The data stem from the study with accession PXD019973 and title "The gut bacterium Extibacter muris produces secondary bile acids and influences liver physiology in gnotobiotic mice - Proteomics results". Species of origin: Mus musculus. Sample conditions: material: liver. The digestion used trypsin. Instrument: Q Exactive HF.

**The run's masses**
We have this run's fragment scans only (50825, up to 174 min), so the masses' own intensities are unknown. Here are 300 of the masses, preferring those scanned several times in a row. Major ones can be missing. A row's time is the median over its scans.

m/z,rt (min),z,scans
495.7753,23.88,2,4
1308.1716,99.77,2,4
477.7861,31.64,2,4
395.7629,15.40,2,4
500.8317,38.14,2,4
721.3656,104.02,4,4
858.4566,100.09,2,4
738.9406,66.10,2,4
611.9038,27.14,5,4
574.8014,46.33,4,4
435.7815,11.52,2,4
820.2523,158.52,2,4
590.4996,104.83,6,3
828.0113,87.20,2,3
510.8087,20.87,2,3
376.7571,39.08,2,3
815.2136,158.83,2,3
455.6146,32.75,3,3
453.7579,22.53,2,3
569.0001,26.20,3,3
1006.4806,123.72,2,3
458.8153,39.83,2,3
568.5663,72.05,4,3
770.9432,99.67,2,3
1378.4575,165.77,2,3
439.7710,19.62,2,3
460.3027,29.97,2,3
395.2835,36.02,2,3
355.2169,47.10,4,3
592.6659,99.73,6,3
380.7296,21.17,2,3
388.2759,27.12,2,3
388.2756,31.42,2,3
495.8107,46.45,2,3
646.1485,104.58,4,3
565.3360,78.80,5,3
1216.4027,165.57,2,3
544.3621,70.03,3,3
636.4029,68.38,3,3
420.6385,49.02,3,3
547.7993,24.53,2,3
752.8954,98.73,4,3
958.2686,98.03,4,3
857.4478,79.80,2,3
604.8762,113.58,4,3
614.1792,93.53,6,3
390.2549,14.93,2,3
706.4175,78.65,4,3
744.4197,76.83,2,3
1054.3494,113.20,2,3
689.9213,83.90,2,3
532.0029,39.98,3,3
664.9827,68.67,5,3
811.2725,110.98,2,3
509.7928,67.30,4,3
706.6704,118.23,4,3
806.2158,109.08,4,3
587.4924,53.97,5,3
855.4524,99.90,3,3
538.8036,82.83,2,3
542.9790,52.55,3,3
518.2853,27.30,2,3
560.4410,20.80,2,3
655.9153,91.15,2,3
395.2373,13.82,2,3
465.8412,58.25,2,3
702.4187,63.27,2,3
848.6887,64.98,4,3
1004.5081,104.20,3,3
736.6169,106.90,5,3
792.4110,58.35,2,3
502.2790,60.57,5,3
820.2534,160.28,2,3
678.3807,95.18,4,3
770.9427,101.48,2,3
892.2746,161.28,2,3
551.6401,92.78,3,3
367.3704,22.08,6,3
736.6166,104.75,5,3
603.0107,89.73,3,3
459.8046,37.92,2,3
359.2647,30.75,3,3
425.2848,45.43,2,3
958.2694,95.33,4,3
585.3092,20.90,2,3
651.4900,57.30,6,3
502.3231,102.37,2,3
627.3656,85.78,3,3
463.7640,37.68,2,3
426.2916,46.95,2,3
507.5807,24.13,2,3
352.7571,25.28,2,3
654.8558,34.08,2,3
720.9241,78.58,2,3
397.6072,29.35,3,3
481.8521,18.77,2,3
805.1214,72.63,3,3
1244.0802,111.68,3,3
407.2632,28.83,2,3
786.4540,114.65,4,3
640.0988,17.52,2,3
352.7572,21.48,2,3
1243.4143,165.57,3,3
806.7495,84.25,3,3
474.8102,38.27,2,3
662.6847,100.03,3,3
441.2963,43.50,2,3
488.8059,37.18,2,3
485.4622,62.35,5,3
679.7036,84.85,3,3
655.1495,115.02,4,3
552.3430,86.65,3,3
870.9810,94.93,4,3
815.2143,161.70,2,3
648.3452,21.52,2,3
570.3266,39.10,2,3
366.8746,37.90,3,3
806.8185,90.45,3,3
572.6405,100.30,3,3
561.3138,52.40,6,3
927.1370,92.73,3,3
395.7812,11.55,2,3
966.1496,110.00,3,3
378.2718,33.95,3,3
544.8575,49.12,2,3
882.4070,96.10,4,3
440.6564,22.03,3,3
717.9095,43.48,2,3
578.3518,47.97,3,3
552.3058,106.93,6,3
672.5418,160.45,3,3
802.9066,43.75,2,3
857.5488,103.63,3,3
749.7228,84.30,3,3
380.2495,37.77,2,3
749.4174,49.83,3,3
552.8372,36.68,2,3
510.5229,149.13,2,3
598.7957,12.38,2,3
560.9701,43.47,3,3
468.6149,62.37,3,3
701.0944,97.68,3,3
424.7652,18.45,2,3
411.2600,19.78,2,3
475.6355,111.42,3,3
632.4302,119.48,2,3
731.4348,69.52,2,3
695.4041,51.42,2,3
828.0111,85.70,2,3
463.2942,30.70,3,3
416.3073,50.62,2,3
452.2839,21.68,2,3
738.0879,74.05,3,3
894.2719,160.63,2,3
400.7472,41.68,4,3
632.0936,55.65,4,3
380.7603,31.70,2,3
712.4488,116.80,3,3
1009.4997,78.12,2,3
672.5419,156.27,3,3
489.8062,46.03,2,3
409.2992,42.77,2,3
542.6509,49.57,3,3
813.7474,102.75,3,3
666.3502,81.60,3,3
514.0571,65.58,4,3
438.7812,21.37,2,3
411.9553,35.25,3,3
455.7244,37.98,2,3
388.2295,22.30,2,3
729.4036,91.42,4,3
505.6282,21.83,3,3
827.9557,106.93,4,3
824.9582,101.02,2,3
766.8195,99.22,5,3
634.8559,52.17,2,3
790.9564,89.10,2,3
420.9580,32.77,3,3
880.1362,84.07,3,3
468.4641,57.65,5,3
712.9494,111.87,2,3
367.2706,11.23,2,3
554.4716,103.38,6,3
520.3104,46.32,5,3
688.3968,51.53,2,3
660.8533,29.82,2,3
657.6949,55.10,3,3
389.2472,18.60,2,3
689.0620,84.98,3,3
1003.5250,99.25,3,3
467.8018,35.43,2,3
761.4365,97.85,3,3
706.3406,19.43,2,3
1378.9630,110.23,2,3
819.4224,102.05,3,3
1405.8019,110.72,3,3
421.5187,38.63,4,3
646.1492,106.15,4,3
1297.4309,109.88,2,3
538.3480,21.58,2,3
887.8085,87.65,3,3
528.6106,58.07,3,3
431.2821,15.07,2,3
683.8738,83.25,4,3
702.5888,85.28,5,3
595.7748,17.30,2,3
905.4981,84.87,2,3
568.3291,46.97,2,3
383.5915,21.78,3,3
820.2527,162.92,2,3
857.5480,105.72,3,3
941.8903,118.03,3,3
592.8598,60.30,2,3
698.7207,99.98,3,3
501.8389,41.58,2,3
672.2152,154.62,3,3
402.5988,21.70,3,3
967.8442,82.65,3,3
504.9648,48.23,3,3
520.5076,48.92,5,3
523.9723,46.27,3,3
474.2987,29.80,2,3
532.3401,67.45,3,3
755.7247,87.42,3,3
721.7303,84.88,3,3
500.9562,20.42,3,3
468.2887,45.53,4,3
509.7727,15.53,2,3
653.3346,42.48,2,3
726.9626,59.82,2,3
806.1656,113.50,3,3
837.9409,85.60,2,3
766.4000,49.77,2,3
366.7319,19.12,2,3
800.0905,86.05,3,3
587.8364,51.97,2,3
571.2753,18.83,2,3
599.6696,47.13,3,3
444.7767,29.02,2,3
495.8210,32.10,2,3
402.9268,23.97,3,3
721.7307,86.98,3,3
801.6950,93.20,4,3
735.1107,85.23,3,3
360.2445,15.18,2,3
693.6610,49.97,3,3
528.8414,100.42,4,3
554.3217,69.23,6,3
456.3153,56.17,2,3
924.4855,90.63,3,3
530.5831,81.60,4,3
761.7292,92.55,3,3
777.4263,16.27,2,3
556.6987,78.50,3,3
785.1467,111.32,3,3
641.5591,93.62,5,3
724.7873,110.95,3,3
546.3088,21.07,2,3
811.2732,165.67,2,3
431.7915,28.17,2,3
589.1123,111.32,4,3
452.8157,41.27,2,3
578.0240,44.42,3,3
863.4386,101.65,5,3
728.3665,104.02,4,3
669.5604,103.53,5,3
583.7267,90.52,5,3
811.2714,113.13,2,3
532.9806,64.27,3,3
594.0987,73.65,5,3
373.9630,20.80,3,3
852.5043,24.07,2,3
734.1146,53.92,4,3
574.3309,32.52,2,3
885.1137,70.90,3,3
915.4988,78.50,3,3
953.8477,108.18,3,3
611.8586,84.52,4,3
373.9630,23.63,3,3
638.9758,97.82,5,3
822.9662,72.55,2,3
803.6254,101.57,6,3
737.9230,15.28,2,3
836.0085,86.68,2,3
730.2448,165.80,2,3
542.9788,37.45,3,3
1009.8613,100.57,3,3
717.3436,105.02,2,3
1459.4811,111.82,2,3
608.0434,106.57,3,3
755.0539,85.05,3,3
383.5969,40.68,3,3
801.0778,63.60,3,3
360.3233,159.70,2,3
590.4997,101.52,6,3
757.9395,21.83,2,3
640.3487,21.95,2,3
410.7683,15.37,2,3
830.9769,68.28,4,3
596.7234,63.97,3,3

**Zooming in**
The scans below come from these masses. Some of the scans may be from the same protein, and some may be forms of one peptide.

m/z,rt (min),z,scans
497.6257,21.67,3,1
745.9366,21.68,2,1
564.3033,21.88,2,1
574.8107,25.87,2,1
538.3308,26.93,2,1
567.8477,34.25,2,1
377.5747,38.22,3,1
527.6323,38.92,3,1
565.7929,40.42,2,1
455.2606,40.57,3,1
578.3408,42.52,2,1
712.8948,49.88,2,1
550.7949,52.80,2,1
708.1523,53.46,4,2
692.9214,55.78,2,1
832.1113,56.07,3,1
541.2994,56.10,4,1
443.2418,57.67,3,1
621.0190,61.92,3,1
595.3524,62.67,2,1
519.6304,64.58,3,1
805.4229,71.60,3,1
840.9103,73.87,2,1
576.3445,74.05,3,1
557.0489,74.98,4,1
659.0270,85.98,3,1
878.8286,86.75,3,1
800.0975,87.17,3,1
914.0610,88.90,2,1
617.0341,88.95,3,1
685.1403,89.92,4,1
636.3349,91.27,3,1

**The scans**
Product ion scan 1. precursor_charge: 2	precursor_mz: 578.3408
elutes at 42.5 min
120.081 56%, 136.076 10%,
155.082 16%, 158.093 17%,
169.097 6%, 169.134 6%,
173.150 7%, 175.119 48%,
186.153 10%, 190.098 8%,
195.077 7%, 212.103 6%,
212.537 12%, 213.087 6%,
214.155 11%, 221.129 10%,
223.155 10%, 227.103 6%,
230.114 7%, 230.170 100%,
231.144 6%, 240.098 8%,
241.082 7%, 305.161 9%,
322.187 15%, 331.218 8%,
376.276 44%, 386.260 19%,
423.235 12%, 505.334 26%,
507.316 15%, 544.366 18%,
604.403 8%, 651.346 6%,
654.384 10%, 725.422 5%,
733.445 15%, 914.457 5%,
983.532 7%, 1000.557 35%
Fragment matches: 175.119 [y1 +R], 322.187 [y2 +F], 423.235 [y3 +T], 651.346 [y5 +VE], 505.334 [b2 +FK(+229.16)], 604.403 [b3 +V], 733.445 [b4 +E], 158.093 [y1-NH3], 305.161 [y2-NH3], 120.081 [F immonium], 230.170 [intact tag]
Proposed peptides:
1. FK(+229.16)VETFR (prob. 0.98)

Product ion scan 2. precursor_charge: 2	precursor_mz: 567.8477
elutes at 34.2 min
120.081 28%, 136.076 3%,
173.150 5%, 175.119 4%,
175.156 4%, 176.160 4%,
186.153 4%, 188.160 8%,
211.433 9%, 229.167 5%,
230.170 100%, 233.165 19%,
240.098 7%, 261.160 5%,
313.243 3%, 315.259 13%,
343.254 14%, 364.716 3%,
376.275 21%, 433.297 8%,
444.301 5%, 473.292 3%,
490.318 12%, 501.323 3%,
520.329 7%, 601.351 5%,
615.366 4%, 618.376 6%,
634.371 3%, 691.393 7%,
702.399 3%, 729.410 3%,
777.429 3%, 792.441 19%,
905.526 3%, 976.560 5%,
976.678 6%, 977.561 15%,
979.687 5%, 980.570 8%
Fragment matches: 376.275 [y1 +K(+229.16)], 433.297 [y2 +G], 520.329 [y3 +S], 634.371 [y4 +N], 691.393 [y5 +G], 792.441 [y6 +T], 343.254 [b1 +(+229.16)-I], 444.301 [b2 +T], 501.323 [b3 +G], 615.366 [b4 +N], 702.399 [b5 +S], 315.259 [a1], 230.170 [intact tag]
Proposed peptides:
1. (+229.16)-ITGNSGK(+229.16) (prob. 0.99)

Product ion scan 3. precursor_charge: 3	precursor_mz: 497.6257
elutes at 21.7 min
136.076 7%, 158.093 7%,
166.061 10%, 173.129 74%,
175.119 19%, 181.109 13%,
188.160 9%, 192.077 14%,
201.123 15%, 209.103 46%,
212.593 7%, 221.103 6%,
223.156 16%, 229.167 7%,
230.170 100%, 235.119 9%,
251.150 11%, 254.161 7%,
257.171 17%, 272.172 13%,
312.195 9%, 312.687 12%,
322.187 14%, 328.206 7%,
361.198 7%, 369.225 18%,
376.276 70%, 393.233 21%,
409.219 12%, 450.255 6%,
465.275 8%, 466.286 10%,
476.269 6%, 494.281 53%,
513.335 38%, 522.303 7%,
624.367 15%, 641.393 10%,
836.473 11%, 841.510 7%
Fragment matches: 376.276 [y1 +K(+229.16)], 513.335 [y2 +H], 257.171 [y2^2], 641.393 [y3 +Q], 841.510 [y5 +TV], 201.123 [b2 +TV], 409.219 [b4 +AH], 522.303 [b5 +I], 624.367 [y3-NH3], 312.687 [y3-NH3^2], 173.129 [a2], 322.187 [internal AHI], 230.170 [intact tag]
Proposed peptides:
1. TVAHIQTVQHK(+229.16) (prob. 0.99)

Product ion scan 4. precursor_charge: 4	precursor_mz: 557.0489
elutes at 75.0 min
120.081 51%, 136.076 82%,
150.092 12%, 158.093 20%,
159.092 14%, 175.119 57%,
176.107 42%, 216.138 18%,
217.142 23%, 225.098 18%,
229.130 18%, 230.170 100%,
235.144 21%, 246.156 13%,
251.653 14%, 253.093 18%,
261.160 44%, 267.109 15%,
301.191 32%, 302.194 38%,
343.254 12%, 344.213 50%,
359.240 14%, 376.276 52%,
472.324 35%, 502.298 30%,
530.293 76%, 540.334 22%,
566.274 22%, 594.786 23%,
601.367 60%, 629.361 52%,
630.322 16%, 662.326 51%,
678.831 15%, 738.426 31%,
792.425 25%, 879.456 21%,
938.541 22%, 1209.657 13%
Fragment matches: 175.119 [y1 +R], 246.156 [y2 +A], 359.240 [y3 +L], 472.324 [y4 +L], 601.367 [y5 +E], 738.426 [y6 +H], 938.541 [y8 +SL], 1209.657 [y11 +DGV], 344.213 [b1 +(+229.16)-N], 530.293 [b2 +W], 629.361 [b3 +V], 792.425 [b4 +Y], 879.456 [b5 +S], 566.274 [b7^2 +HD], 594.786 [b8^2 +G], 158.093 [y1-NH3], 229.130 [y2-NH3], 678.831 [b10-H2O^2], 502.298 [a2], 225.098 [internal SH], 253.093 [internal HD], 267.109 [internal HE], 136.076 [Y immonium], 159.092 [W immonium], 230.170 [intact tag]
Proposed peptides:
1. (+229.16)-NWVYSHDGVSLHELLAR (prob. 0.99)

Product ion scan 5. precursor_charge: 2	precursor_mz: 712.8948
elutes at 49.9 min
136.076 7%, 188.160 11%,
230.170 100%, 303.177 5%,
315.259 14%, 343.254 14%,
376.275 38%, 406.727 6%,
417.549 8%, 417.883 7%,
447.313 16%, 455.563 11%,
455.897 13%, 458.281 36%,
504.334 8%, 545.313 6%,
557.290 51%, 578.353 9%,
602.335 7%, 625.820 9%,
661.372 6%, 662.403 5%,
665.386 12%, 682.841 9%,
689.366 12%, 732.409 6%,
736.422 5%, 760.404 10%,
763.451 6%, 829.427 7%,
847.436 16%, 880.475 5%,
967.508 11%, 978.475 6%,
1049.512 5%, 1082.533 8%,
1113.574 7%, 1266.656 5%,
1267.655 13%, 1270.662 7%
Fragment matches: 376.275 [y1 +K(+229.16)], 447.313 [y2 +A], 578.353 [y3 +M], 665.386 [y4 +S], 736.422 [y5 +A], 880.475 [y7 +GS], 967.508 [y8 +S], 1082.533 [y9 +D], 343.254 [b1 +(+229.16)-L], 458.281 [b2 +D], 545.313 [b3 +S], 602.335 [b4 +G], 689.366 [b5 +S], 760.404 [b6 +A], 847.436 [b7 +S], 978.475 [b8 +M], 1049.512 [b9 +A], 829.427 [b7-H2O], 315.259 [a1], 661.372 [a5], 732.409 [a6], 230.170 [intact tag]
Proposed peptides:
1. (+229.16)-LDSGSASMAK(+229.16) (prob. 0.99)

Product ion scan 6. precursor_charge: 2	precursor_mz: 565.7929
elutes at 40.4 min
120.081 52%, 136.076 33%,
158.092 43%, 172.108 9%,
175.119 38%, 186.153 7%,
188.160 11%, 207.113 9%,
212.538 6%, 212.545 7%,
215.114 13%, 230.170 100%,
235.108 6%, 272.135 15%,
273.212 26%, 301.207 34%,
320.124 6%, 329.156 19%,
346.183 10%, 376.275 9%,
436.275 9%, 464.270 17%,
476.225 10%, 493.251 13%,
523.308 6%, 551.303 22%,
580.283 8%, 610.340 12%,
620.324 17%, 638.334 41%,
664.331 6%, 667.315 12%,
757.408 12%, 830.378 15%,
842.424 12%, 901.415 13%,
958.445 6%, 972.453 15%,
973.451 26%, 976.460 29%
Fragment matches: 175.119 [y1 +R], 346.183 [y4 +GGG], 493.251 [y5 +F], 580.283 [y6 +S], 667.315 [y7 +S], 830.378 [y8 +Y], 301.207 [b1 +(+229.16)-A], 464.270 [b2 +Y], 551.303 [b3 +S], 638.334 [b4 +S], 842.424 [b6 +FG], 158.092 [y1-NH3], 215.114 [y2-NH3], 272.135 [y3-NH3], 329.156 [y4-NH3], 476.225 [y5-NH3], 620.324 [b4-H2O], 273.212 [a1], 436.275 [a2], 523.308 [a3], 610.340 [a4], 207.113 [internal SF-CO], 235.108 [internal SF], 120.081 [F immonium], 136.076 [Y immonium], 230.170 [intact tag]
Proposed peptides:
1. (+229.16)-AYSSFGGGR (prob. 0.99)

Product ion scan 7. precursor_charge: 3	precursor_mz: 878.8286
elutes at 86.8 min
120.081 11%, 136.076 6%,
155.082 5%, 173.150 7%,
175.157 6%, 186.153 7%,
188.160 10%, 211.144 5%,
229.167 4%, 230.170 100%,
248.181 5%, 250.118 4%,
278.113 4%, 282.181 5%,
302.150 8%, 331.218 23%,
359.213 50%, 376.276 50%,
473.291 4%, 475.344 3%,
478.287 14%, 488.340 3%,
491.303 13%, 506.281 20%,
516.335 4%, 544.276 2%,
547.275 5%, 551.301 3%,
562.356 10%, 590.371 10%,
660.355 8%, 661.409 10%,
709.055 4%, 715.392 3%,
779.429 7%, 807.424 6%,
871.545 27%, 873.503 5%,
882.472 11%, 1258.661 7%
Fragment matches: 376.276 [y1 +K(+229.16)], 491.303 [y2 +D], 590.371 [y3 +V], 661.409 [y4 +A], 871.545 [y6 +PL], 359.213 [b1 +(+229.16)-E], 506.281 [b2 +F], 660.355 [b4 +PG], 807.424 [b5 +F], 882.472 [b11^2], 473.291 [y2-H2O], 331.218 [a1], 478.287 [a2], 779.429 [a5], 155.082 [internal PG], 211.144 [internal PL], 282.181 [internal PLA], 302.150 [internal FPG], 544.276 [internal PGFLE], 715.392 [internal NQK(+229.16)D], 120.081 [F immonium], 230.170 [intact tag]
Proposed peptides:
1. (+229.16)-EFPGFLENQK(+229.16)DPLAVDK(+229.16) (prob. 0.99)

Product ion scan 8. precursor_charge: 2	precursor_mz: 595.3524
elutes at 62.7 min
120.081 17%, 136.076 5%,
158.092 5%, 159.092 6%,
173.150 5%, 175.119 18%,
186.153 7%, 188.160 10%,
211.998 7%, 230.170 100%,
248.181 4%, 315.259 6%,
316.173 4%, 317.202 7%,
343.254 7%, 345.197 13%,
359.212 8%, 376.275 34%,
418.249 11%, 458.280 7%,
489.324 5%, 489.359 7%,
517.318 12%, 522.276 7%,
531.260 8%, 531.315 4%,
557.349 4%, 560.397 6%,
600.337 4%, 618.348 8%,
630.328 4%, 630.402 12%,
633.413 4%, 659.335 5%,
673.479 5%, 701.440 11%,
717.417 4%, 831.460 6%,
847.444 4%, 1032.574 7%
Fragment matches: 175.119 [y1 +R], 847.444 [y8], 343.254 [b1 +(+229.16)-I], 531.315 [b3 +GM], 618.348 [b4 +S], 717.417 [b5 +V], 831.460 [b6 +N], 158.092 [y1-NH3], 600.337 [b4-H2O], 315.259 [a1], 230.170 [intact tag]
Proposed peptides:
1. (+229.16)-IGMSVNALR (prob. 0.99)

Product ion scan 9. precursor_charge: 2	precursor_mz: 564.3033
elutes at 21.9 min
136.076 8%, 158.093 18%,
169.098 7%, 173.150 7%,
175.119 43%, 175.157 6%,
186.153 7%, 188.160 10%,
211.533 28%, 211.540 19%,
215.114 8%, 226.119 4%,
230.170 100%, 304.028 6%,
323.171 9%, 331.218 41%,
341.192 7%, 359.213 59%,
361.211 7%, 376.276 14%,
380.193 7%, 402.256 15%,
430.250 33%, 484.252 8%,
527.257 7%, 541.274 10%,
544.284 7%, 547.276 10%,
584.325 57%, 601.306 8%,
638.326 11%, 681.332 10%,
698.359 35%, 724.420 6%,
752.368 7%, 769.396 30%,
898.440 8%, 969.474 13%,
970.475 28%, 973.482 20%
Fragment matches: 175.119 [y1 +R], 544.284 [y6], 601.306 [y7 +G], 698.359 [y8 +P], 769.396 [y9 +A], 359.213 [b1 +(+229.16)-E], 430.250 [b2 +A], 584.325 [b4 +PG], 158.093 [y1-NH3], 215.114 [y2-NH3], 527.257 [y6-NH3], 681.332 [y8-NH3], 752.368 [y9-NH3], 331.218 [a1], 402.256 [a2], 169.098 [internal AP], 226.119 [internal APG], 323.171 [internal APGP], 380.193 [internal PGPAG], 230.170 [intact tag]
Proposed peptides:
1. (+229.16)-EAPGPAGSGR (prob. 0.99)

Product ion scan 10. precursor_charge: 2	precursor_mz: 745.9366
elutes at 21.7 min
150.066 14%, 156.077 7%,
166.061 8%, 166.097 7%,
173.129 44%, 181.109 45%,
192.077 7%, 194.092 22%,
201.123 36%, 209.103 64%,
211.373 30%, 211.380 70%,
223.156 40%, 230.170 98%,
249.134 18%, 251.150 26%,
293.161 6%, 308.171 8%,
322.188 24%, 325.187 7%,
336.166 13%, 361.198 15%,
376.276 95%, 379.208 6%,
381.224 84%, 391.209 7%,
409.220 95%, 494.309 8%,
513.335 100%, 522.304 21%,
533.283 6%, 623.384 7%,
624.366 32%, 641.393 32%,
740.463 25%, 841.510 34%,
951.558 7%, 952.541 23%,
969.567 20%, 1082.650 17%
The same neutral mass as scan 3, in a different charge state and at about the same time. The peaks in common include that scan's b2, b4, b5, y1, y2, y3 and y5.
Fragment matches: 376.276 [y1 +K(+229.16)], 513.335 [y2 +H], 641.393 [y3 +Q], 740.463 [y4 +V], 841.510 [y5 +T], 969.567 [y6 +Q], 1082.650 [y7 +I], 201.123 [b2 +TV], 409.220 [b4 +AH], 522.304 [b5 +I], 623.384 [y3-H2O], 624.366 [y3-NH3], 951.558 [y6-H2O], 952.541 [y6-NH3], 391.209 [b4-H2O], 173.129 [a2], 381.224 [a4], 494.309 [a5], 181.109 [internal AH-CO], 209.103 [internal AH], 223.156 [internal HI-CO], 251.150 [internal HI], 308.171 [internal VAH], 322.188 [internal AHI], 379.208 [internal HIQ], 230.170 [intact tag]
Proposed peptides:
1. TVAHIQTVQHK(+229.16) (prob. 0.99)

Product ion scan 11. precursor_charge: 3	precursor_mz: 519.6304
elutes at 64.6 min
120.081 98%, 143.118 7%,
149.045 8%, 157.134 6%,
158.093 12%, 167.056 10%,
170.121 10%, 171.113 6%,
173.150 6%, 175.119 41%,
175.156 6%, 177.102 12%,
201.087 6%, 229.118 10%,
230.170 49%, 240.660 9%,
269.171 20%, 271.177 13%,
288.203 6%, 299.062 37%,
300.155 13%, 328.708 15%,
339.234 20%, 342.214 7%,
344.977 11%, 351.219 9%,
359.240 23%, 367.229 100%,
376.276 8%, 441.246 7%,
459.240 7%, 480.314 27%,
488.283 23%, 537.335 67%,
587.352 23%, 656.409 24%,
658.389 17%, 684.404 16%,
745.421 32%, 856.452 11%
Fragment matches: 175.119 [y1 +R], 288.203 [y2 +L], 359.240 [y3 +A], 488.283 [y4 +E], 587.352 [y5 +V], 658.389 [y6 +A], 745.421 [y7 +S], 367.229 [b1 +(+229.16)-H], 480.314 [b2 +L], 240.660 [b2^2], 537.335 [b3 +G], 269.171 [b3^2], 684.404 [b4 +F], 158.093 [y1-NH3], 271.177 [y2-NH3], 342.214 [y3-NH3], 856.452 [y8-NH3], 441.246 [b6-H2O^2], 339.234 [a1], 656.409 [a4], 143.118 [internal LG-CO], 171.113 [internal LG], 201.087 [internal EA], 229.118 [internal VE], 300.155 [internal AVE], 120.081 [F immonium], 230.170 [intact tag]
Proposed peptides:
1. (+229.16)-HLGFQSAVEALR (prob. 0.99)

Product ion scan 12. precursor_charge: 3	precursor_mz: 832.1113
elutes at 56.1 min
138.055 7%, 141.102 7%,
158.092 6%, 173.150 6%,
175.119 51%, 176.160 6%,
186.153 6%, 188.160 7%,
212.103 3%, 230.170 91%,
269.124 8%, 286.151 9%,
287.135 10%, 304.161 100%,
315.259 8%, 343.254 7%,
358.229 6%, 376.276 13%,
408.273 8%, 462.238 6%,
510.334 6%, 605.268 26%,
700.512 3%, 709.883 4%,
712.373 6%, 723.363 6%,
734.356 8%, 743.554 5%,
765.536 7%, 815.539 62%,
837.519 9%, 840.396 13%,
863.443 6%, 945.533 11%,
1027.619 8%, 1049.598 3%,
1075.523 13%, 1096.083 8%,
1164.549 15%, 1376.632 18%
Fragment matches: 175.119 [y1 +R], 304.161 [y2 +E], 605.268 [y4 +WD], 723.363 [y10^2], 840.396 [y12^2 +PD(+21.98)], 343.254 [b1 +(+229.16)-I], 700.512 [b2 +K(+229.16)], 815.539 [b3 +D], 408.273 [b3^2], 1049.598 [b5 +PD(+21.98)], 945.533 [b11^2], 1096.083 [b13^2 +WD], 158.092 [y1-NH3], 286.151 [y2-H2O], 287.135 [y2-NH3], 315.259 [a1], 230.170 [intact tag]
Proposed peptides:
1. (+229.16)-IK(+229.16)DPDAAK(+229.16)PEDWDER with a sodium ion in place of a proton (+21.982 Da); the site is not settled (prob. 0.90)

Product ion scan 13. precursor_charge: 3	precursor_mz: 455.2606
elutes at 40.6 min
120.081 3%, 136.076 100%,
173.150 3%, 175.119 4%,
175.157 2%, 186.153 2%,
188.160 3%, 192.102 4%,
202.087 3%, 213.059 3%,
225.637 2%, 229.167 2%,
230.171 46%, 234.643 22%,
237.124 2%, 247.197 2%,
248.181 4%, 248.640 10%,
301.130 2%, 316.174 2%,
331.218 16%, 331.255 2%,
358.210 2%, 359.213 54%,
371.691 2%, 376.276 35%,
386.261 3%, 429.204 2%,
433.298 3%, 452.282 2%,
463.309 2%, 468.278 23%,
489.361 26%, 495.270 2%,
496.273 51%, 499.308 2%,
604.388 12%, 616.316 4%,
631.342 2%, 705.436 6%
Fragment matches: 376.276 [y1 +K(+229.16)], 489.361 [y2 +L], 604.388 [y3 +D], 705.436 [y4 +T], 359.213 [b1 +(+229.16)-E], 496.273 [b2 +H], 248.640 [b2^2], 371.691 [b4-H2O^2], 429.204 [b5-H2O^2], 331.218 [a1], 468.278 [a2], 631.342 [a3], 301.130 [internal HY], 136.076 [Y immonium], 230.171 [intact tag]
Proposed peptides:
1. (+229.16)-EHYTDLK(+229.16) (prob. 0.99)

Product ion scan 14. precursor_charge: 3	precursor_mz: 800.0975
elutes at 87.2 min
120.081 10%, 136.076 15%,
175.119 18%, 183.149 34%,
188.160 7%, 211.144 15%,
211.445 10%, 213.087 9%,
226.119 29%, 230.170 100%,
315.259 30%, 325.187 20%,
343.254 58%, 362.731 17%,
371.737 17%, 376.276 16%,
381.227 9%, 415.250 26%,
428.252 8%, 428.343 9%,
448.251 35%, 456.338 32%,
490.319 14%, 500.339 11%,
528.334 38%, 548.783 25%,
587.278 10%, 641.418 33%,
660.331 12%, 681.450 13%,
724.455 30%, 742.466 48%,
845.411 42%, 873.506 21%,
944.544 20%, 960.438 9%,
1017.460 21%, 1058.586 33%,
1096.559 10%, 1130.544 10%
Fragment matches: 376.276 [y1 +K(+229.16)], 490.319 [y2 +N], 381.227 [y4^2 +RD], 1096.559 [y7 +GYD], 548.783 [y7^2], 343.254 [b1 +(+229.16)-L], 456.338 [b2 +L], 681.450 [b4 +PQ], 315.259 [a1], 428.343 [a2], 325.187 [internal PQV], 136.076 [Y immonium], 230.170 [intact tag]
Proposed peptides:
1. (+229.16)-LLPQVMYLDGYDRDNK(+229.16) (prob. 0.90)
Probably mixed in: (+229.16)-GQILTMANPIIGNGGAPDTTAR, charge 3, m/z 799.76; its peaks: 175.119 [y1], 415.250 [b2], 448.251 [y4], 528.334 [b3], 641.418 [b4], 660.331 [y6], 742.466 [b5], 845.411 [y9], 873.506 [b6], 944.544 [b7], 1058.586 [b8]

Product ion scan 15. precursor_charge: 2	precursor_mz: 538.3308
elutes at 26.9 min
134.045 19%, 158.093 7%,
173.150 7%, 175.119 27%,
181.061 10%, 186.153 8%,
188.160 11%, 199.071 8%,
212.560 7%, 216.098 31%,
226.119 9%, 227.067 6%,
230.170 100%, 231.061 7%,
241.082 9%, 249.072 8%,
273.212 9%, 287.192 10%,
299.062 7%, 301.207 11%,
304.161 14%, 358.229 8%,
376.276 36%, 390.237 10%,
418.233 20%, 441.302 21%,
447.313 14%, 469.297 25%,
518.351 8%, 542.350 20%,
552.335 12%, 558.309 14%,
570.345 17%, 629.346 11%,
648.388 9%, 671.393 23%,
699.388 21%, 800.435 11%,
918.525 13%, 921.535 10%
Fragment matches: 376.276 [y1 +K(+229.16)], 447.313 [y2 +A], 518.351 [y3 +A], 301.207 [b1 +(+229.16)-A], 358.229 [b2 +G], 558.309 [b4 +AE], 629.346 [b5 +A], 273.212 [a1], 230.170 [intact tag]
Proposed peptides:
1. (+229.16)-AGAEAAK(+229.16) (prob. 0.99)

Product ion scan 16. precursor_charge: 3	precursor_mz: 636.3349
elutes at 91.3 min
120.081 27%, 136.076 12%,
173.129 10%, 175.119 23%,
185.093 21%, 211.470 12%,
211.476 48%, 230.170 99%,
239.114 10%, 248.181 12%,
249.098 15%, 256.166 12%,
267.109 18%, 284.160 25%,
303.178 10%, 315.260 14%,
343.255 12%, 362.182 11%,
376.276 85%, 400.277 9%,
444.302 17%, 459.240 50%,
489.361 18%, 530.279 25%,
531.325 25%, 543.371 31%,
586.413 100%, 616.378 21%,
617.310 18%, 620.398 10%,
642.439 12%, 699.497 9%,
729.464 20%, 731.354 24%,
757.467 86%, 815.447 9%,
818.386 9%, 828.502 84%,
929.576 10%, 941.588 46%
Fragment matches: 175.119 [y1 +R], 303.178 [y3 +GA], 616.378 [y6 +SLL], 729.464 [y7 +L], 929.576 [y9 +TV], 459.240 [b3 +(+229.16)-GGN(+0.98)], 530.279 [b4 +A], 617.310 [b5 +S], 731.354 [b6 +N], 818.386 [b7 +S], 230.170 [intact tag]
Proposed peptides:
1. (+229.16)-GGN(+0.98)ASNSC(+57.02)TVLSLLGAR (prob. 0.95)

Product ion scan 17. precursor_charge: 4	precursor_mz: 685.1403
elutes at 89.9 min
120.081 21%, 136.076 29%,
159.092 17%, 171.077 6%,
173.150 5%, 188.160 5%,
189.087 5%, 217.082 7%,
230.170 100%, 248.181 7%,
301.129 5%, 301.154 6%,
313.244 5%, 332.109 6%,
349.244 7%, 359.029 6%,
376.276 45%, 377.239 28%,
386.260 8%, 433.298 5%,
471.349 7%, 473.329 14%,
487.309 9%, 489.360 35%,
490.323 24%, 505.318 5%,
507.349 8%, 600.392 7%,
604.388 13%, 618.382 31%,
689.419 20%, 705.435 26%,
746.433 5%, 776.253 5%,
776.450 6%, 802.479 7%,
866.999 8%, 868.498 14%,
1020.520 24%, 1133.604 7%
Relative to scan 13, the neutral mass is about 1373.77 Da heavier. The peaks in common include that scan's y1, y2, y3 and y4.
Fragment matches: 376.276 [y1 +K(+229.16)], 489.360 [y2 +L], 604.388 [y3 +D], 705.435 [y4 +T], 868.498 [y5 +Y], 746.433 [y8^2 +K(+229.16)EH], 377.239 [b1 +(+229.16)-F], 490.323 [b2 +L], 618.382 [b3 +Q], 689.419 [b4 +A], 776.450 [b5 +S], 1020.520 [b7 +ED], 1133.604 [b8 +L], 802.479 [b10^2 +LK(+229.16)], 866.999 [b11^2 +E], 471.349 [y2-H2O], 349.244 [a1], 189.087 [internal SE-CO], 217.082 [internal SE], 301.129 [internal HY], 332.109 [internal SED], 487.309 [internal K(+229.16)E], 600.392 [internal LK(+229.16)E], 120.081 [F immonium], 136.076 [Y immonium], 230.170 [intact tag]
Proposed peptides:
1. (+229.16)-FLQASEDLLK(+229.16)EHYTDLK(+229.16) (prob. 0.99)

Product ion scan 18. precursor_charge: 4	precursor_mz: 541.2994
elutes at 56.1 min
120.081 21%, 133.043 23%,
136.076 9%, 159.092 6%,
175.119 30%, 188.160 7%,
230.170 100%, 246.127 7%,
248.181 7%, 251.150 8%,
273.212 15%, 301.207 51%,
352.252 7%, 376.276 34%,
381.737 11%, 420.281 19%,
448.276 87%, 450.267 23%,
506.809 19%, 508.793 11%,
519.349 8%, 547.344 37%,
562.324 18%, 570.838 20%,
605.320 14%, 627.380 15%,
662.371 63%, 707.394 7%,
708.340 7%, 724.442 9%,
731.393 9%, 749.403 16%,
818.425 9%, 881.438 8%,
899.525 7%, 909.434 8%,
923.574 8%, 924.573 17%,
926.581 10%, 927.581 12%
Fragment matches: 175.119 [y1 +R], 381.737 [y4^2 +ETK(+229.16)], 899.525 [y5 +H], 450.267 [y5^2], 506.809 [y6^2 +L], 570.838 [y7^2 +Q], 627.380 [y8^2 +L], 707.394 [y9^2 +C(+57.02)], 301.207 [b1 +(+229.16)-A], 448.276 [b2 +F], 547.344 [b3 +V], 662.371 [b4 +D], 749.403 [b5 +S], 909.434 [b6 +C(+57.02)], 562.324 [y7-NH3^2], 731.393 [b5-H2O], 273.212 [a1], 420.281 [a2], 519.349 [a3], 881.438 [a6], 251.150 [internal LH], 120.081 [F immonium], 133.043 [C(cam) immonium], 230.170 [intact tag]
Proposed peptides:
1. (+229.16)-AFVDSC(+57.02)LQLHETK(+229.16)R (prob. 0.99)

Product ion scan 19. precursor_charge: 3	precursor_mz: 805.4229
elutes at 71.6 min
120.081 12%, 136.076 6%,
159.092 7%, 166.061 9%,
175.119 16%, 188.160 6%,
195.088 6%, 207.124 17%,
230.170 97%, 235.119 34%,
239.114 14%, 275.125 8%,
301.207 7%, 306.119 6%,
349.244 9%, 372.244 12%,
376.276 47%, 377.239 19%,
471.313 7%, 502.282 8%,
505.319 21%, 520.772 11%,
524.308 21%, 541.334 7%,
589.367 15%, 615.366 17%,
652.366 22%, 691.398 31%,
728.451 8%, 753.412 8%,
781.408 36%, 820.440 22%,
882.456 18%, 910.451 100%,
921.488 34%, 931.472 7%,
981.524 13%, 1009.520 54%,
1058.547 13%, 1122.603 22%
Fragment matches: 376.276 [y1 +K(+229.16)], 505.319 [y2 +E], 691.398 [y3 +W], 820.440 [y4 +E], 921.488 [y5 +T], 1058.547 [y6 +H], 377.239 [b1 +(+229.16)-F], 524.308 [b2 +F], 652.366 [b3 +Q], 781.408 [b4 +E], 910.451 [b5 +E], 1009.520 [b6 +V], 1122.603 [b7 +I], 520.772 [y6-H2O^2], 349.244 [a1], 753.412 [a4], 882.456 [a5], 981.524 [a6], 207.124 [internal PH-CO], 235.119 [internal PH], 239.114 [internal HT], 275.125 [internal HH], 120.081 [F immonium], 159.092 [W immonium], 230.170 [intact tag]
Proposed peptides:
1. (+229.16)-FFQEEVIPHHTEWEK(+229.16) (prob. 0.99)

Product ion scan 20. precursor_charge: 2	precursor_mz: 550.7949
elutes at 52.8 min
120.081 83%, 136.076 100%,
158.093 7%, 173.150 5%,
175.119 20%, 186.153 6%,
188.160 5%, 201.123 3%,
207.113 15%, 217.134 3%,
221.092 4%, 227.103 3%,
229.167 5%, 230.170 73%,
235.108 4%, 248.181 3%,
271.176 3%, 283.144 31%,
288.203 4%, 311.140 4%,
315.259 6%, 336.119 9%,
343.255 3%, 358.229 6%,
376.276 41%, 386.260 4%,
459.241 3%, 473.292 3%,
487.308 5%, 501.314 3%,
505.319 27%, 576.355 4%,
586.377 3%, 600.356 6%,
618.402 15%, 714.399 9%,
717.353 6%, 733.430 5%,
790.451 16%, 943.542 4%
Fragment matches: 376.276 [y1 +K(+229.16)], 505.319 [y2 +E], 618.402 [y3 +L], 733.430 [y4 +D], 790.451 [y5 +G], 311.140 [b2 +FY], 487.308 [y2-H2O], 283.144 [a2], 221.092 [internal YG], 336.119 [internal YGD], 120.081 [F immonium], 136.076 [Y immonium], 230.170 [intact tag]
Proposed peptides:
1. FYGDLEK(+229.16) (prob. 0.99)

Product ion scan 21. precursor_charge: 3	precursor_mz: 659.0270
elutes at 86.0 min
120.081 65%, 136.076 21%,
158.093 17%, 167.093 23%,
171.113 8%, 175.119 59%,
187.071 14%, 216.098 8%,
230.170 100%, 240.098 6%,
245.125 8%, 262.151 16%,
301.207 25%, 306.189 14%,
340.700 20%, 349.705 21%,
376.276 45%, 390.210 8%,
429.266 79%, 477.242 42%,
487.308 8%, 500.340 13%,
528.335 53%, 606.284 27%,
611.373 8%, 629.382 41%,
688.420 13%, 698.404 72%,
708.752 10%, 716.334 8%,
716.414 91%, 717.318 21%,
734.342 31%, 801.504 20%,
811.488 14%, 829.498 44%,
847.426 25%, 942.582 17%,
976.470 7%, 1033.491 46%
Fragment matches: 175.119 [y1 +R], 262.151 [y2 +S], 390.210 [y3 +Q], 477.242 [y4 +S], 606.284 [y5 +E], 734.342 [y6 +Q], 847.426 [y7 +L], 976.470 [y8 +E], 1033.491 [y9 +G], 301.207 [b1 +(+229.16)-A], 429.266 [b2 +Q], 528.335 [b3 +V], 629.382 [b4 +T], 716.414 [b5 +S], 829.498 [b6 +L], 942.582 [b7 +L], 158.093 [y1-NH3], 245.125 [y2-NH3], 716.334 [y6-H2O], 717.318 [y6-NH3], 611.373 [b4-H2O], 698.404 [b5-H2O], 811.488 [b6-H2O], 500.340 [a3], 688.420 [a5], 801.504 [a6], 171.113 [internal LG], 187.071 [internal GE], 216.098 [internal SQ], 230.170 [intact tag]
Proposed peptides:
1. (+229.16)-AQVTSLLGELQESQSR (prob. 0.99)

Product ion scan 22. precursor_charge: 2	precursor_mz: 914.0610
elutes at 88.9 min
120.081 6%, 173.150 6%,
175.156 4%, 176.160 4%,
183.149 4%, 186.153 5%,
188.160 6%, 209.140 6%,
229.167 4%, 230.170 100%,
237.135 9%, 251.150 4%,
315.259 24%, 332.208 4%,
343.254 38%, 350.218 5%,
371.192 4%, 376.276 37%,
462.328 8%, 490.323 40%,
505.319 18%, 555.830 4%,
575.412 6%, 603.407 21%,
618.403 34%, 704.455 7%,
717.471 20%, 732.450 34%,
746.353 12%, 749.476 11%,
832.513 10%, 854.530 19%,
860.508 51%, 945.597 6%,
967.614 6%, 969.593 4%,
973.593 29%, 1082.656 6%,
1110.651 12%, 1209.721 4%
Fragment matches: 376.276 [y1 +K(+229.16)], 505.319 [y2 +E], 618.403 [y3 +L], 717.471 [y4 +V], 854.530 [y5 +H], 967.614 [y6 +I], 343.254 [b1 +(+229.16)-L], 490.323 [b2 +F], 603.407 [b3 +L], 732.450 [b4 +E], 860.508 [b5 +Q], 973.593 [b6 +I], 1110.651 [b7 +H], 555.830 [b7^2], 1209.721 [b8 +V], 315.259 [a1], 462.328 [a2], 575.412 [a3], 704.455 [a4], 832.513 [a5], 945.597 [a6], 1082.656 [a7], 209.140 [internal HV-CO], 237.135 [internal HV], 251.150 [internal IH], 350.218 [internal IHV], 371.192 [internal LEQ], 120.081 [F immonium], 230.170 [intact tag]
Proposed peptides:
1. (+229.16)-LFLEQIHVLEK(+229.16) (prob. 0.99)

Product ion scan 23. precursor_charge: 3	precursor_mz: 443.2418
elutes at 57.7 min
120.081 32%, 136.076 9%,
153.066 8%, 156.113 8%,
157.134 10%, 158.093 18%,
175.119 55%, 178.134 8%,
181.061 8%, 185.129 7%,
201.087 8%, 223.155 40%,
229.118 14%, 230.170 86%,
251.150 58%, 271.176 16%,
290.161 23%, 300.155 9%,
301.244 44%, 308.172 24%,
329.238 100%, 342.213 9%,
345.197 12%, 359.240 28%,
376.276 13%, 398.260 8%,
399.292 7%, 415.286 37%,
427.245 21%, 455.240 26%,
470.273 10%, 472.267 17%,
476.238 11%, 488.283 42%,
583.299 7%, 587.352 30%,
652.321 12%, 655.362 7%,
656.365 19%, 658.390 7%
Compared with scan 11, this peptide measures about 229.17 Da lighter. The peaks in common include scan 11's y1, y3, y4, y5 and y6. Moved by the same mass: scan 11's b2 to 251.150, b3 to 308.172, b4 to 455.240.
Fragment matches: 175.119 [y1 +R], 359.240 [y3 +AL], 488.283 [y4 +E], 587.352 [y5 +V], 658.390 [y6 +A], 251.150 [b2 +HL], 308.172 [b3 +G], 455.240 [b4 +F], 583.299 [b5 +Q], 158.093 [y1-NH3], 271.176 [y2-NH3], 342.213 [y3-NH3], 470.273 [y4-H2O], 290.161 [b3-H2O], 652.321 [b6-H2O], 476.238 [b9-H2O^2], 223.155 [a2], 427.245 [a4], 157.134 [internal AL-CO], 185.129 [internal AL], 201.087 [internal EA], 229.118 [internal VE], 300.155 [internal AVE], 120.081 [F immonium]
Proposed peptides:
1. HLGFQSAVEALR (prob. 0.99)

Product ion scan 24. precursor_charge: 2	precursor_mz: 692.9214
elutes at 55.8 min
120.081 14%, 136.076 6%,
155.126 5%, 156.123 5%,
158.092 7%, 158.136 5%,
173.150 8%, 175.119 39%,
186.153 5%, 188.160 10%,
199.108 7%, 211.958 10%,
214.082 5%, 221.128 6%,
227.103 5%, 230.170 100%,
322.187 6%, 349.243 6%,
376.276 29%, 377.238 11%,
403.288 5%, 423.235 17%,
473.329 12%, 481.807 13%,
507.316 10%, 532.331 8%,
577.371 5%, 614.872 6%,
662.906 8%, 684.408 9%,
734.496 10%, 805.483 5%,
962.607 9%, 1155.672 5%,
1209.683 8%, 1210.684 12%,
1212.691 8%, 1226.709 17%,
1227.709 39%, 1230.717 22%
Relative to scan 1, the neutral mass is about 229.16 Da heavier. Shared peaks include scan 1's y1, y2 and y3. Moved by the same mass: scan 1's b2 to 734.496, b4 to 962.607.
Fragment matches: 175.119 [y1 +R], 322.187 [y2 +F], 423.235 [y3 +T], 377.238 [b1 +(+229.16)-F], 734.496 [b2 +K(+229.16)], 962.607 [b4 +VE], 481.807 [b4^2], 532.331 [b5^2 +T], 158.092 [y1-NH3], 349.243 [a1], 684.408 [precursor-NH3^2], 120.081 [F immonium], 230.170 [intact tag]
Proposed peptides:
1. (+229.16)-FK(+229.16)VETFR (prob. 0.99)

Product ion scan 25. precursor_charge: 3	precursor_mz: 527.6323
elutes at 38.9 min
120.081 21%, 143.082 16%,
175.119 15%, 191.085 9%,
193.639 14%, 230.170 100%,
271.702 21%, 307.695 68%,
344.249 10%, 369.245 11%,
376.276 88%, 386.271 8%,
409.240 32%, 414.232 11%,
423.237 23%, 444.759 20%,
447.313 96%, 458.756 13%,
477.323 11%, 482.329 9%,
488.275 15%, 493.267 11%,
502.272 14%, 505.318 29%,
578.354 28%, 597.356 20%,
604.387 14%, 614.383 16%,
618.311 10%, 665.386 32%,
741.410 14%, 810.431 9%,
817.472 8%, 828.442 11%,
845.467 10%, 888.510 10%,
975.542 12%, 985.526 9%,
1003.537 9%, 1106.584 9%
Compared with scan 5, this peptide measures about 156.10 Da heavier. The peaks in common include scan 5's y1, y2, y3 and y4. Shifted by that mass: scan 5's b2 to 614.383 (b3 here), b5 to 845.467 (b6 here), b7 to 1003.537 (b8 here).
Fragment matches: 376.276 [y1 +K(+229.16)], 447.313 [y2 +A], 578.354 [y3 +M], 665.386 [y4 +S], 386.271 [b1 +(+229.16)-R], 193.639 [b1^2], 614.383 [b3 +LD], 307.695 [b3^2], 845.467 [b6 +SGS], 423.237 [b6^2], 458.756 [b7^2 +A], 1003.537 [b8 +S], 502.272 [b8^2], 482.329 [b2-NH3], 597.356 [b3-NH3], 741.410 [b5-NH3], 828.442 [b6-NH3], 414.232 [b6-H2O^2], 985.526 [b8-H2O], 493.267 [b8-H2O^2], 817.472 [a6], 975.542 [a8], 230.170 [intact tag]
Proposed peptides:
1. (+229.16)-RLDSGSASMAK(+229.16) (prob. 0.99)

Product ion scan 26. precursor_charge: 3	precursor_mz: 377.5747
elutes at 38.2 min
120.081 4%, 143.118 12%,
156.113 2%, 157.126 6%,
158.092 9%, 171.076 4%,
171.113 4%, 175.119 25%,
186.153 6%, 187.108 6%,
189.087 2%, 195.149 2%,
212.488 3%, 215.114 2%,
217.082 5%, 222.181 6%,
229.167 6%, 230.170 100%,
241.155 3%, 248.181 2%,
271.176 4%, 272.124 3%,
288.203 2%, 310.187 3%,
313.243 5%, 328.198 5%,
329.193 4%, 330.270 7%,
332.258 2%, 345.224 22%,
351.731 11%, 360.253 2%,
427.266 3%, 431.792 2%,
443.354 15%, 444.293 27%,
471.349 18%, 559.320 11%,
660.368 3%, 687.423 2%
Fragment matches: 175.119 [y1 +R], 288.203 [y2 +I], 345.224 [y3 +G], 444.293 [y4 +V], 559.320 [y5 +D], 660.368 [y6 +T], 471.349 [b2 +K(+229.16)L], 687.423 [b4 +TD], 158.092 [y1-NH3], 271.176 [y2-NH3], 328.198 [y3-NH3], 427.266 [y4-NH3], 330.270 [a1], 443.354 [a2], 143.118 [internal GI-CO], 171.113 [internal GI], 189.087 [internal TD-CO], 217.082 [internal TD], 272.124 [internal DVG], 230.170 [intact tag]
Proposed peptides:
1. K(+229.16)LTDVGIR (prob. 0.60)
2. (+229.16)-KLTDVGIR (prob. 0.35)

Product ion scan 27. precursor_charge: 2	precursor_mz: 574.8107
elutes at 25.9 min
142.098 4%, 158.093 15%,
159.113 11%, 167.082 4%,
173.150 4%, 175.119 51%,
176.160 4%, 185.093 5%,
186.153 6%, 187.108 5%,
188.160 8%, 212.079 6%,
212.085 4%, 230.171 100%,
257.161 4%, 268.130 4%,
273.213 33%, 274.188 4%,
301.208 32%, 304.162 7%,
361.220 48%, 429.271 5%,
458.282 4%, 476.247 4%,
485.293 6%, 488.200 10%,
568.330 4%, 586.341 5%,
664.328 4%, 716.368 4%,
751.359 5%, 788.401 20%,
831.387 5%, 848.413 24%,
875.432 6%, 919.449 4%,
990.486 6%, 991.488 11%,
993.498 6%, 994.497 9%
Fragment matches: 175.119 [y1 +R], 274.188 [y2 +V], 361.220 [y3 +S], 476.247 [y4 +D], 664.328 [y6 +TS], 751.359 [y7 +S], 848.413 [y8 +P], 301.208 [b1 +(+229.16)-A], 485.293 [b3 +PS], 586.341 [b4 +T], 788.401 [b6 +SD], 875.432 [b7 +S], 158.093 [y1-NH3], 257.161 [y2-NH3], 831.387 [y8-NH3], 568.330 [b4-H2O], 273.213 [a1], 159.113 [internal SV-CO], 167.082 [internal PS-H2O], 185.093 [internal PS], 187.108 [internal SV], 488.200 [internal PSTSD], 230.171 [intact tag]
Proposed peptides:
1. (+229.16)-APSTSDSVR (prob. 0.99)

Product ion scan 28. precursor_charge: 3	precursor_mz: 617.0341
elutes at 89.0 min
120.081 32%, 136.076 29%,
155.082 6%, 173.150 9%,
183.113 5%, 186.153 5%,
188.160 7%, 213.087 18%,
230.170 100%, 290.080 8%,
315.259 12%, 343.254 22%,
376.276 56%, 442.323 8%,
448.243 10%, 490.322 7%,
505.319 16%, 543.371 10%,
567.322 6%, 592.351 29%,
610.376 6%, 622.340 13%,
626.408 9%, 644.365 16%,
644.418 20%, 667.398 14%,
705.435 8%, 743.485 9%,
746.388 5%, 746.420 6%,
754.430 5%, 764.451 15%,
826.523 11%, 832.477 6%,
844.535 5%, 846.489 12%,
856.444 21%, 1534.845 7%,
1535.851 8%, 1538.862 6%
Fragment matches: no ion series assigned
Proposed peptides: unassigned

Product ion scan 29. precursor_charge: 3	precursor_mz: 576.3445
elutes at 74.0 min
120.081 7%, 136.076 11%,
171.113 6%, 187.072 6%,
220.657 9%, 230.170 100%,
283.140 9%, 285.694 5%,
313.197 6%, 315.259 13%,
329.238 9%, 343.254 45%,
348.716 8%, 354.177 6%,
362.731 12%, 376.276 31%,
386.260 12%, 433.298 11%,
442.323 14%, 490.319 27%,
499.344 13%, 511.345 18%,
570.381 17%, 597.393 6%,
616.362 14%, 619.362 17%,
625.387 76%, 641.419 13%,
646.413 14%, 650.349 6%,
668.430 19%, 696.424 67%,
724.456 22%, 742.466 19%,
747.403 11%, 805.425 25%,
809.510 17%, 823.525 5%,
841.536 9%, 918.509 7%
Fragment matches: 376.276 [y1 +K(+229.16)], 490.319 [y2 +N], 619.362 [y3 +E], 805.425 [y5 +GE], 918.509 [y6 +L], 343.254 [b1 +(+229.16)-L], 511.345 [b3 +PA], 625.387 [b4 +N], 696.424 [b5 +A], 809.510 [b6 +L], 315.259 [a1], 597.393 [a4], 668.430 [a5], 171.113 [internal LG], 187.072 [internal GE], 283.140 [internal PAN], 354.177 [internal PANA], 230.170 [intact tag]
Proposed peptides:
1. (+229.16)-LPANALLGEENK(+229.16) (prob. 0.99)

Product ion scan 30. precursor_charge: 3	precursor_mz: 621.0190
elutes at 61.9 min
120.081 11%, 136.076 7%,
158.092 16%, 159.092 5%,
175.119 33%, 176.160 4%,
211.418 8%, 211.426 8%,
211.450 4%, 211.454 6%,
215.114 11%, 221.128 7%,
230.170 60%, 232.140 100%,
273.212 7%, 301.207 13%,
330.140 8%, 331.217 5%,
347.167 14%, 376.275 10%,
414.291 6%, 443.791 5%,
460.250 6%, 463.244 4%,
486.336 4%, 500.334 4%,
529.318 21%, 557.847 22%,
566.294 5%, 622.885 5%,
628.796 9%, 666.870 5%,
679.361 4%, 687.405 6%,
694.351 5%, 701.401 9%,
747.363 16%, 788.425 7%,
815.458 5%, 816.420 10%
Fragment matches: 175.119 [y1 +R], 232.140 [y2 +G], 347.167 [y3 +N(+0.98)], 460.250 [y4 +I], 747.363 [y7 +GTE], 666.870 [y10^2 +K(+229.16)LD], 301.207 [b1 +(+229.16)-A], 414.291 [b2 +L], 529.318 [b3 +D], 443.791 [b4^2 +K(+229.16)], 500.334 [b5^2 +L], 557.847 [b6^2 +D], 701.401 [b9^2 +GTE], 815.458 [b11^2 +IN(+0.98)], 158.092 [y1-NH3], 215.114 [y2-NH3], 330.140 [y3-NH3], 273.212 [a1], 230.170 [intact tag]
Proposed peptides:
1. (+229.16)-ALDK(+229.16)LDGTEIN(+0.98)GR (prob. 0.99)

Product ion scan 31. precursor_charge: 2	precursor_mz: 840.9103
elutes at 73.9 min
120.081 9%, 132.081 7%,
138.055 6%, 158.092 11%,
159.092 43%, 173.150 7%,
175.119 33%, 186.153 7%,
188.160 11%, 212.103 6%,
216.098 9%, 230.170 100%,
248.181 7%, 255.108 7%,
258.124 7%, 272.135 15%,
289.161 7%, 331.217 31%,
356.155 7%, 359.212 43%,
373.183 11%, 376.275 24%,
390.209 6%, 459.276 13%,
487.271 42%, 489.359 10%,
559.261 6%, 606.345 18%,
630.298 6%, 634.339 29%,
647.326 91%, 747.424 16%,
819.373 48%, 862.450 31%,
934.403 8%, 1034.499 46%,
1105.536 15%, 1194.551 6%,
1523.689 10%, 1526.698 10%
Fragment matches: 175.119 [y1 +R], 289.161 [y2 +N], 390.209 [y3 +T], 647.326 [y5 +AW], 819.373 [y7 +GD], 934.403 [y8 +D], 1194.551 [y10 +FL], 359.212 [b1 +(+229.16)-E], 487.271 [b2 +Q], 634.339 [b3 +F], 747.424 [b4 +L], 862.450 [b5 +D], 1034.499 [b7 +GD], 1105.536 [b8 +A], 158.092 [y1-NH3], 272.135 [y2-NH3], 373.183 [y3-NH3], 559.261 [y4-NH3], 630.298 [y5-NH3], 331.217 [a1], 459.276 [a2], 606.345 [a3], 216.098 [internal TN], 258.124 [internal AW], 120.081 [F immonium], 159.092 [W immonium], 230.170 [intact tag]
Proposed peptides:
1. (+229.16)-EQFLDGDAWTNR (prob. 0.99)

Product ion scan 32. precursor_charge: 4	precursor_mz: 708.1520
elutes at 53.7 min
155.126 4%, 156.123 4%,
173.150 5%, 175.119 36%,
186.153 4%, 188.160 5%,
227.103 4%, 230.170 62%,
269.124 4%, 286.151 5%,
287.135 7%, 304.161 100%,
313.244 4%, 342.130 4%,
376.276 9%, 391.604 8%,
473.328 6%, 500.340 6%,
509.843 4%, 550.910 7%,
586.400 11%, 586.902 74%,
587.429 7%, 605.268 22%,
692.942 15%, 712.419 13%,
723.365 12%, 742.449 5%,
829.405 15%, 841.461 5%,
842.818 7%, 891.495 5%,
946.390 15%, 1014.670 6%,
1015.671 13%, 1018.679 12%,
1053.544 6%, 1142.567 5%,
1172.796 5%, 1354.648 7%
Compared with scan 12, the neutral mass is about 335.27 Da heavier. The peaks in common include that scan's y1, y2, y4 and y10^2.
Fragment matches: 175.119 [y1 +R], 304.161 [y2 +E], 605.268 [y4 +WD], 946.390 [y7 +PED], 723.365 [y10^2 +AAK(+229.16)], 829.405 [y12^2 +PD], 587.429 [b1 +(+229.16)-K(+229.16)], 1172.796 [b4 +IK(+229.16)D], 586.902 [b4^2], 391.604 [b4^3], 692.942 [b6^2 +PD], 742.449 [b12^3], 842.818 [b14^3 +WD], 286.151 [y2-H2O], 287.135 [y2-NH3], 227.103 [internal PE], 342.130 [internal PED], 500.340 [internal AAK(+229.16)], 712.419 [internal PDAAK(+229.16)], 230.170 [intact tag]
Proposed peptides:
1. (+229.16)-K(+229.16)IK(+229.16)DPDAAK(+229.16)PEDWDER (prob. 0.90)

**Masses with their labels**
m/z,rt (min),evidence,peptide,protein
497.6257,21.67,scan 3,TVAHIQTVQHK(+229.16),Acadl
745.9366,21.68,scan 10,TVAHIQTVQHK(+229.16),Acadl
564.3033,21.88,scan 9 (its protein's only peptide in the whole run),(+229.16)-EAPGPAGSGR,Trir (rests on one peptide)
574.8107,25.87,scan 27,(+229.16)-APSTSDSVR,Tcea1
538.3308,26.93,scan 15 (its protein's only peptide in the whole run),(+229.16)-AGAEAAK(+229.16),Rbpms2 (or a close relative) (rests on one peptide)
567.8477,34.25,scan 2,(+229.16)-ITGNSGK(+229.16),Ccs
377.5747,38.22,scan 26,K(+229.16)LTDVGIR (site uncertain),Acadl
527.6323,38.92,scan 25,(+229.16)-RLDSGSASMAK(+229.16),Acadl
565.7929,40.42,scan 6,(+229.16)-AYSSFGGGR,Eif4h
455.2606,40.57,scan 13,(+229.16)-EHYTDLK(+229.16),Nme1
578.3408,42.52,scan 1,FK(+229.16)VETFR,Pebp1
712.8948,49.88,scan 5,(+229.16)-LDSGSASMAK(+229.16),Acadl
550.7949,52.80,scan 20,FYGDLEK(+229.16),Calr
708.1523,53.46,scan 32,(+229.16)-K(+229.16)IK(+229.16)DPDAAK(+229.16)PEDWDER,Calr
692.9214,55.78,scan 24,(+229.16)-FK(+229.16)VETFR,Pebp1
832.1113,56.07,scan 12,(+229.16)-IK(+229.16)DPDAAK(+229.16)PEDWDER with a sodium ion in place of a proton (+21.982 Da) (unlocalised),Calr
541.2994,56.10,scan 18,(+229.16)-AFVDSC(+57.02)LQLHETK(+229.16)R,Acadl
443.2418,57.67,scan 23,HLGFQSAVEALR,a variant or close relative of Khk
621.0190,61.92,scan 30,(+229.16)-ALDK(+229.16)LDGTEIN(+0.98)GR,Srsf6
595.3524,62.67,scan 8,(+229.16)-IGMSVNALR,Tcea1
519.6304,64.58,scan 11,(+229.16)-HLGFQSAVEALR,a variant or close relative of Khk
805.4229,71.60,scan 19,(+229.16)-FFQEEVIPHHTEWEK(+229.16),Acadl
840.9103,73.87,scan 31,(+229.16)-EQFLDGDAWTNR,Calr
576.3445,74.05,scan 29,(+229.16)-LPANALLGEENK(+229.16),Acadl
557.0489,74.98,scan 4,(+229.16)-NWVYSHDGVSLHELLAR,Fxn
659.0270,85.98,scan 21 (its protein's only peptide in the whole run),(+229.16)-AQVTSLLGELQESQSR,Ikbkg (rests on one peptide)
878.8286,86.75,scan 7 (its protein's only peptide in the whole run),(+229.16)-EFPGFLENQK(+229.16)DPLAVDK(+229.16),S100a10 (rests on one peptide)
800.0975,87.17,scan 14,(+229.16)-LLPQVMYLDGYDRDNK(+229.16),Anp32a
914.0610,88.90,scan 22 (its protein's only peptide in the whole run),(+229.16)-LFLEQIHVLEK(+229.16),Mup2 (rests on one peptide)
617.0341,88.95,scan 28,unknown,-
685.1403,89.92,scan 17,(+229.16)-FLQASEDLLK(+229.16)EHYTDLK(+229.16),Nme1
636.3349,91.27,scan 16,(+229.16)-GGN(+0.98)ASNSC(+57.02)TVLSLLGAR,Khk

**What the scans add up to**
- Scans 3, 5, 10, 18, 19, 25, 26 and 29: 7 peptides of Long-chain specific acyl-CoA dehydrogenase, mitochondrial (Acadl, P51174). These scans cover residues 43-50, 67-81, 268-279, 323-333 and 346-369 of its 430 residues.
- Scans 8 and 27: 2 peptides of Transcription elongation factor A protein 1 (Tcea1, P10711). These scans cover residues 46-54 and 133-141 of its 301 residues.
- Scans 11, 16 and 23: 2 peptides of Ketohexokinase (Khk, P97328) or of its close relatives.
- Scans 12, 20, 31 and 32: 4 peptides of Calreticulin (Calr, P14211). These scans cover residues 25-36, 56-62 and 207-222 of its 416 residues.
- Scans 13 and 17: 2 peptides of Nucleoside diphosphate kinase A (Nme1, P15532). These scans cover residues 40-56 of its 152 residues.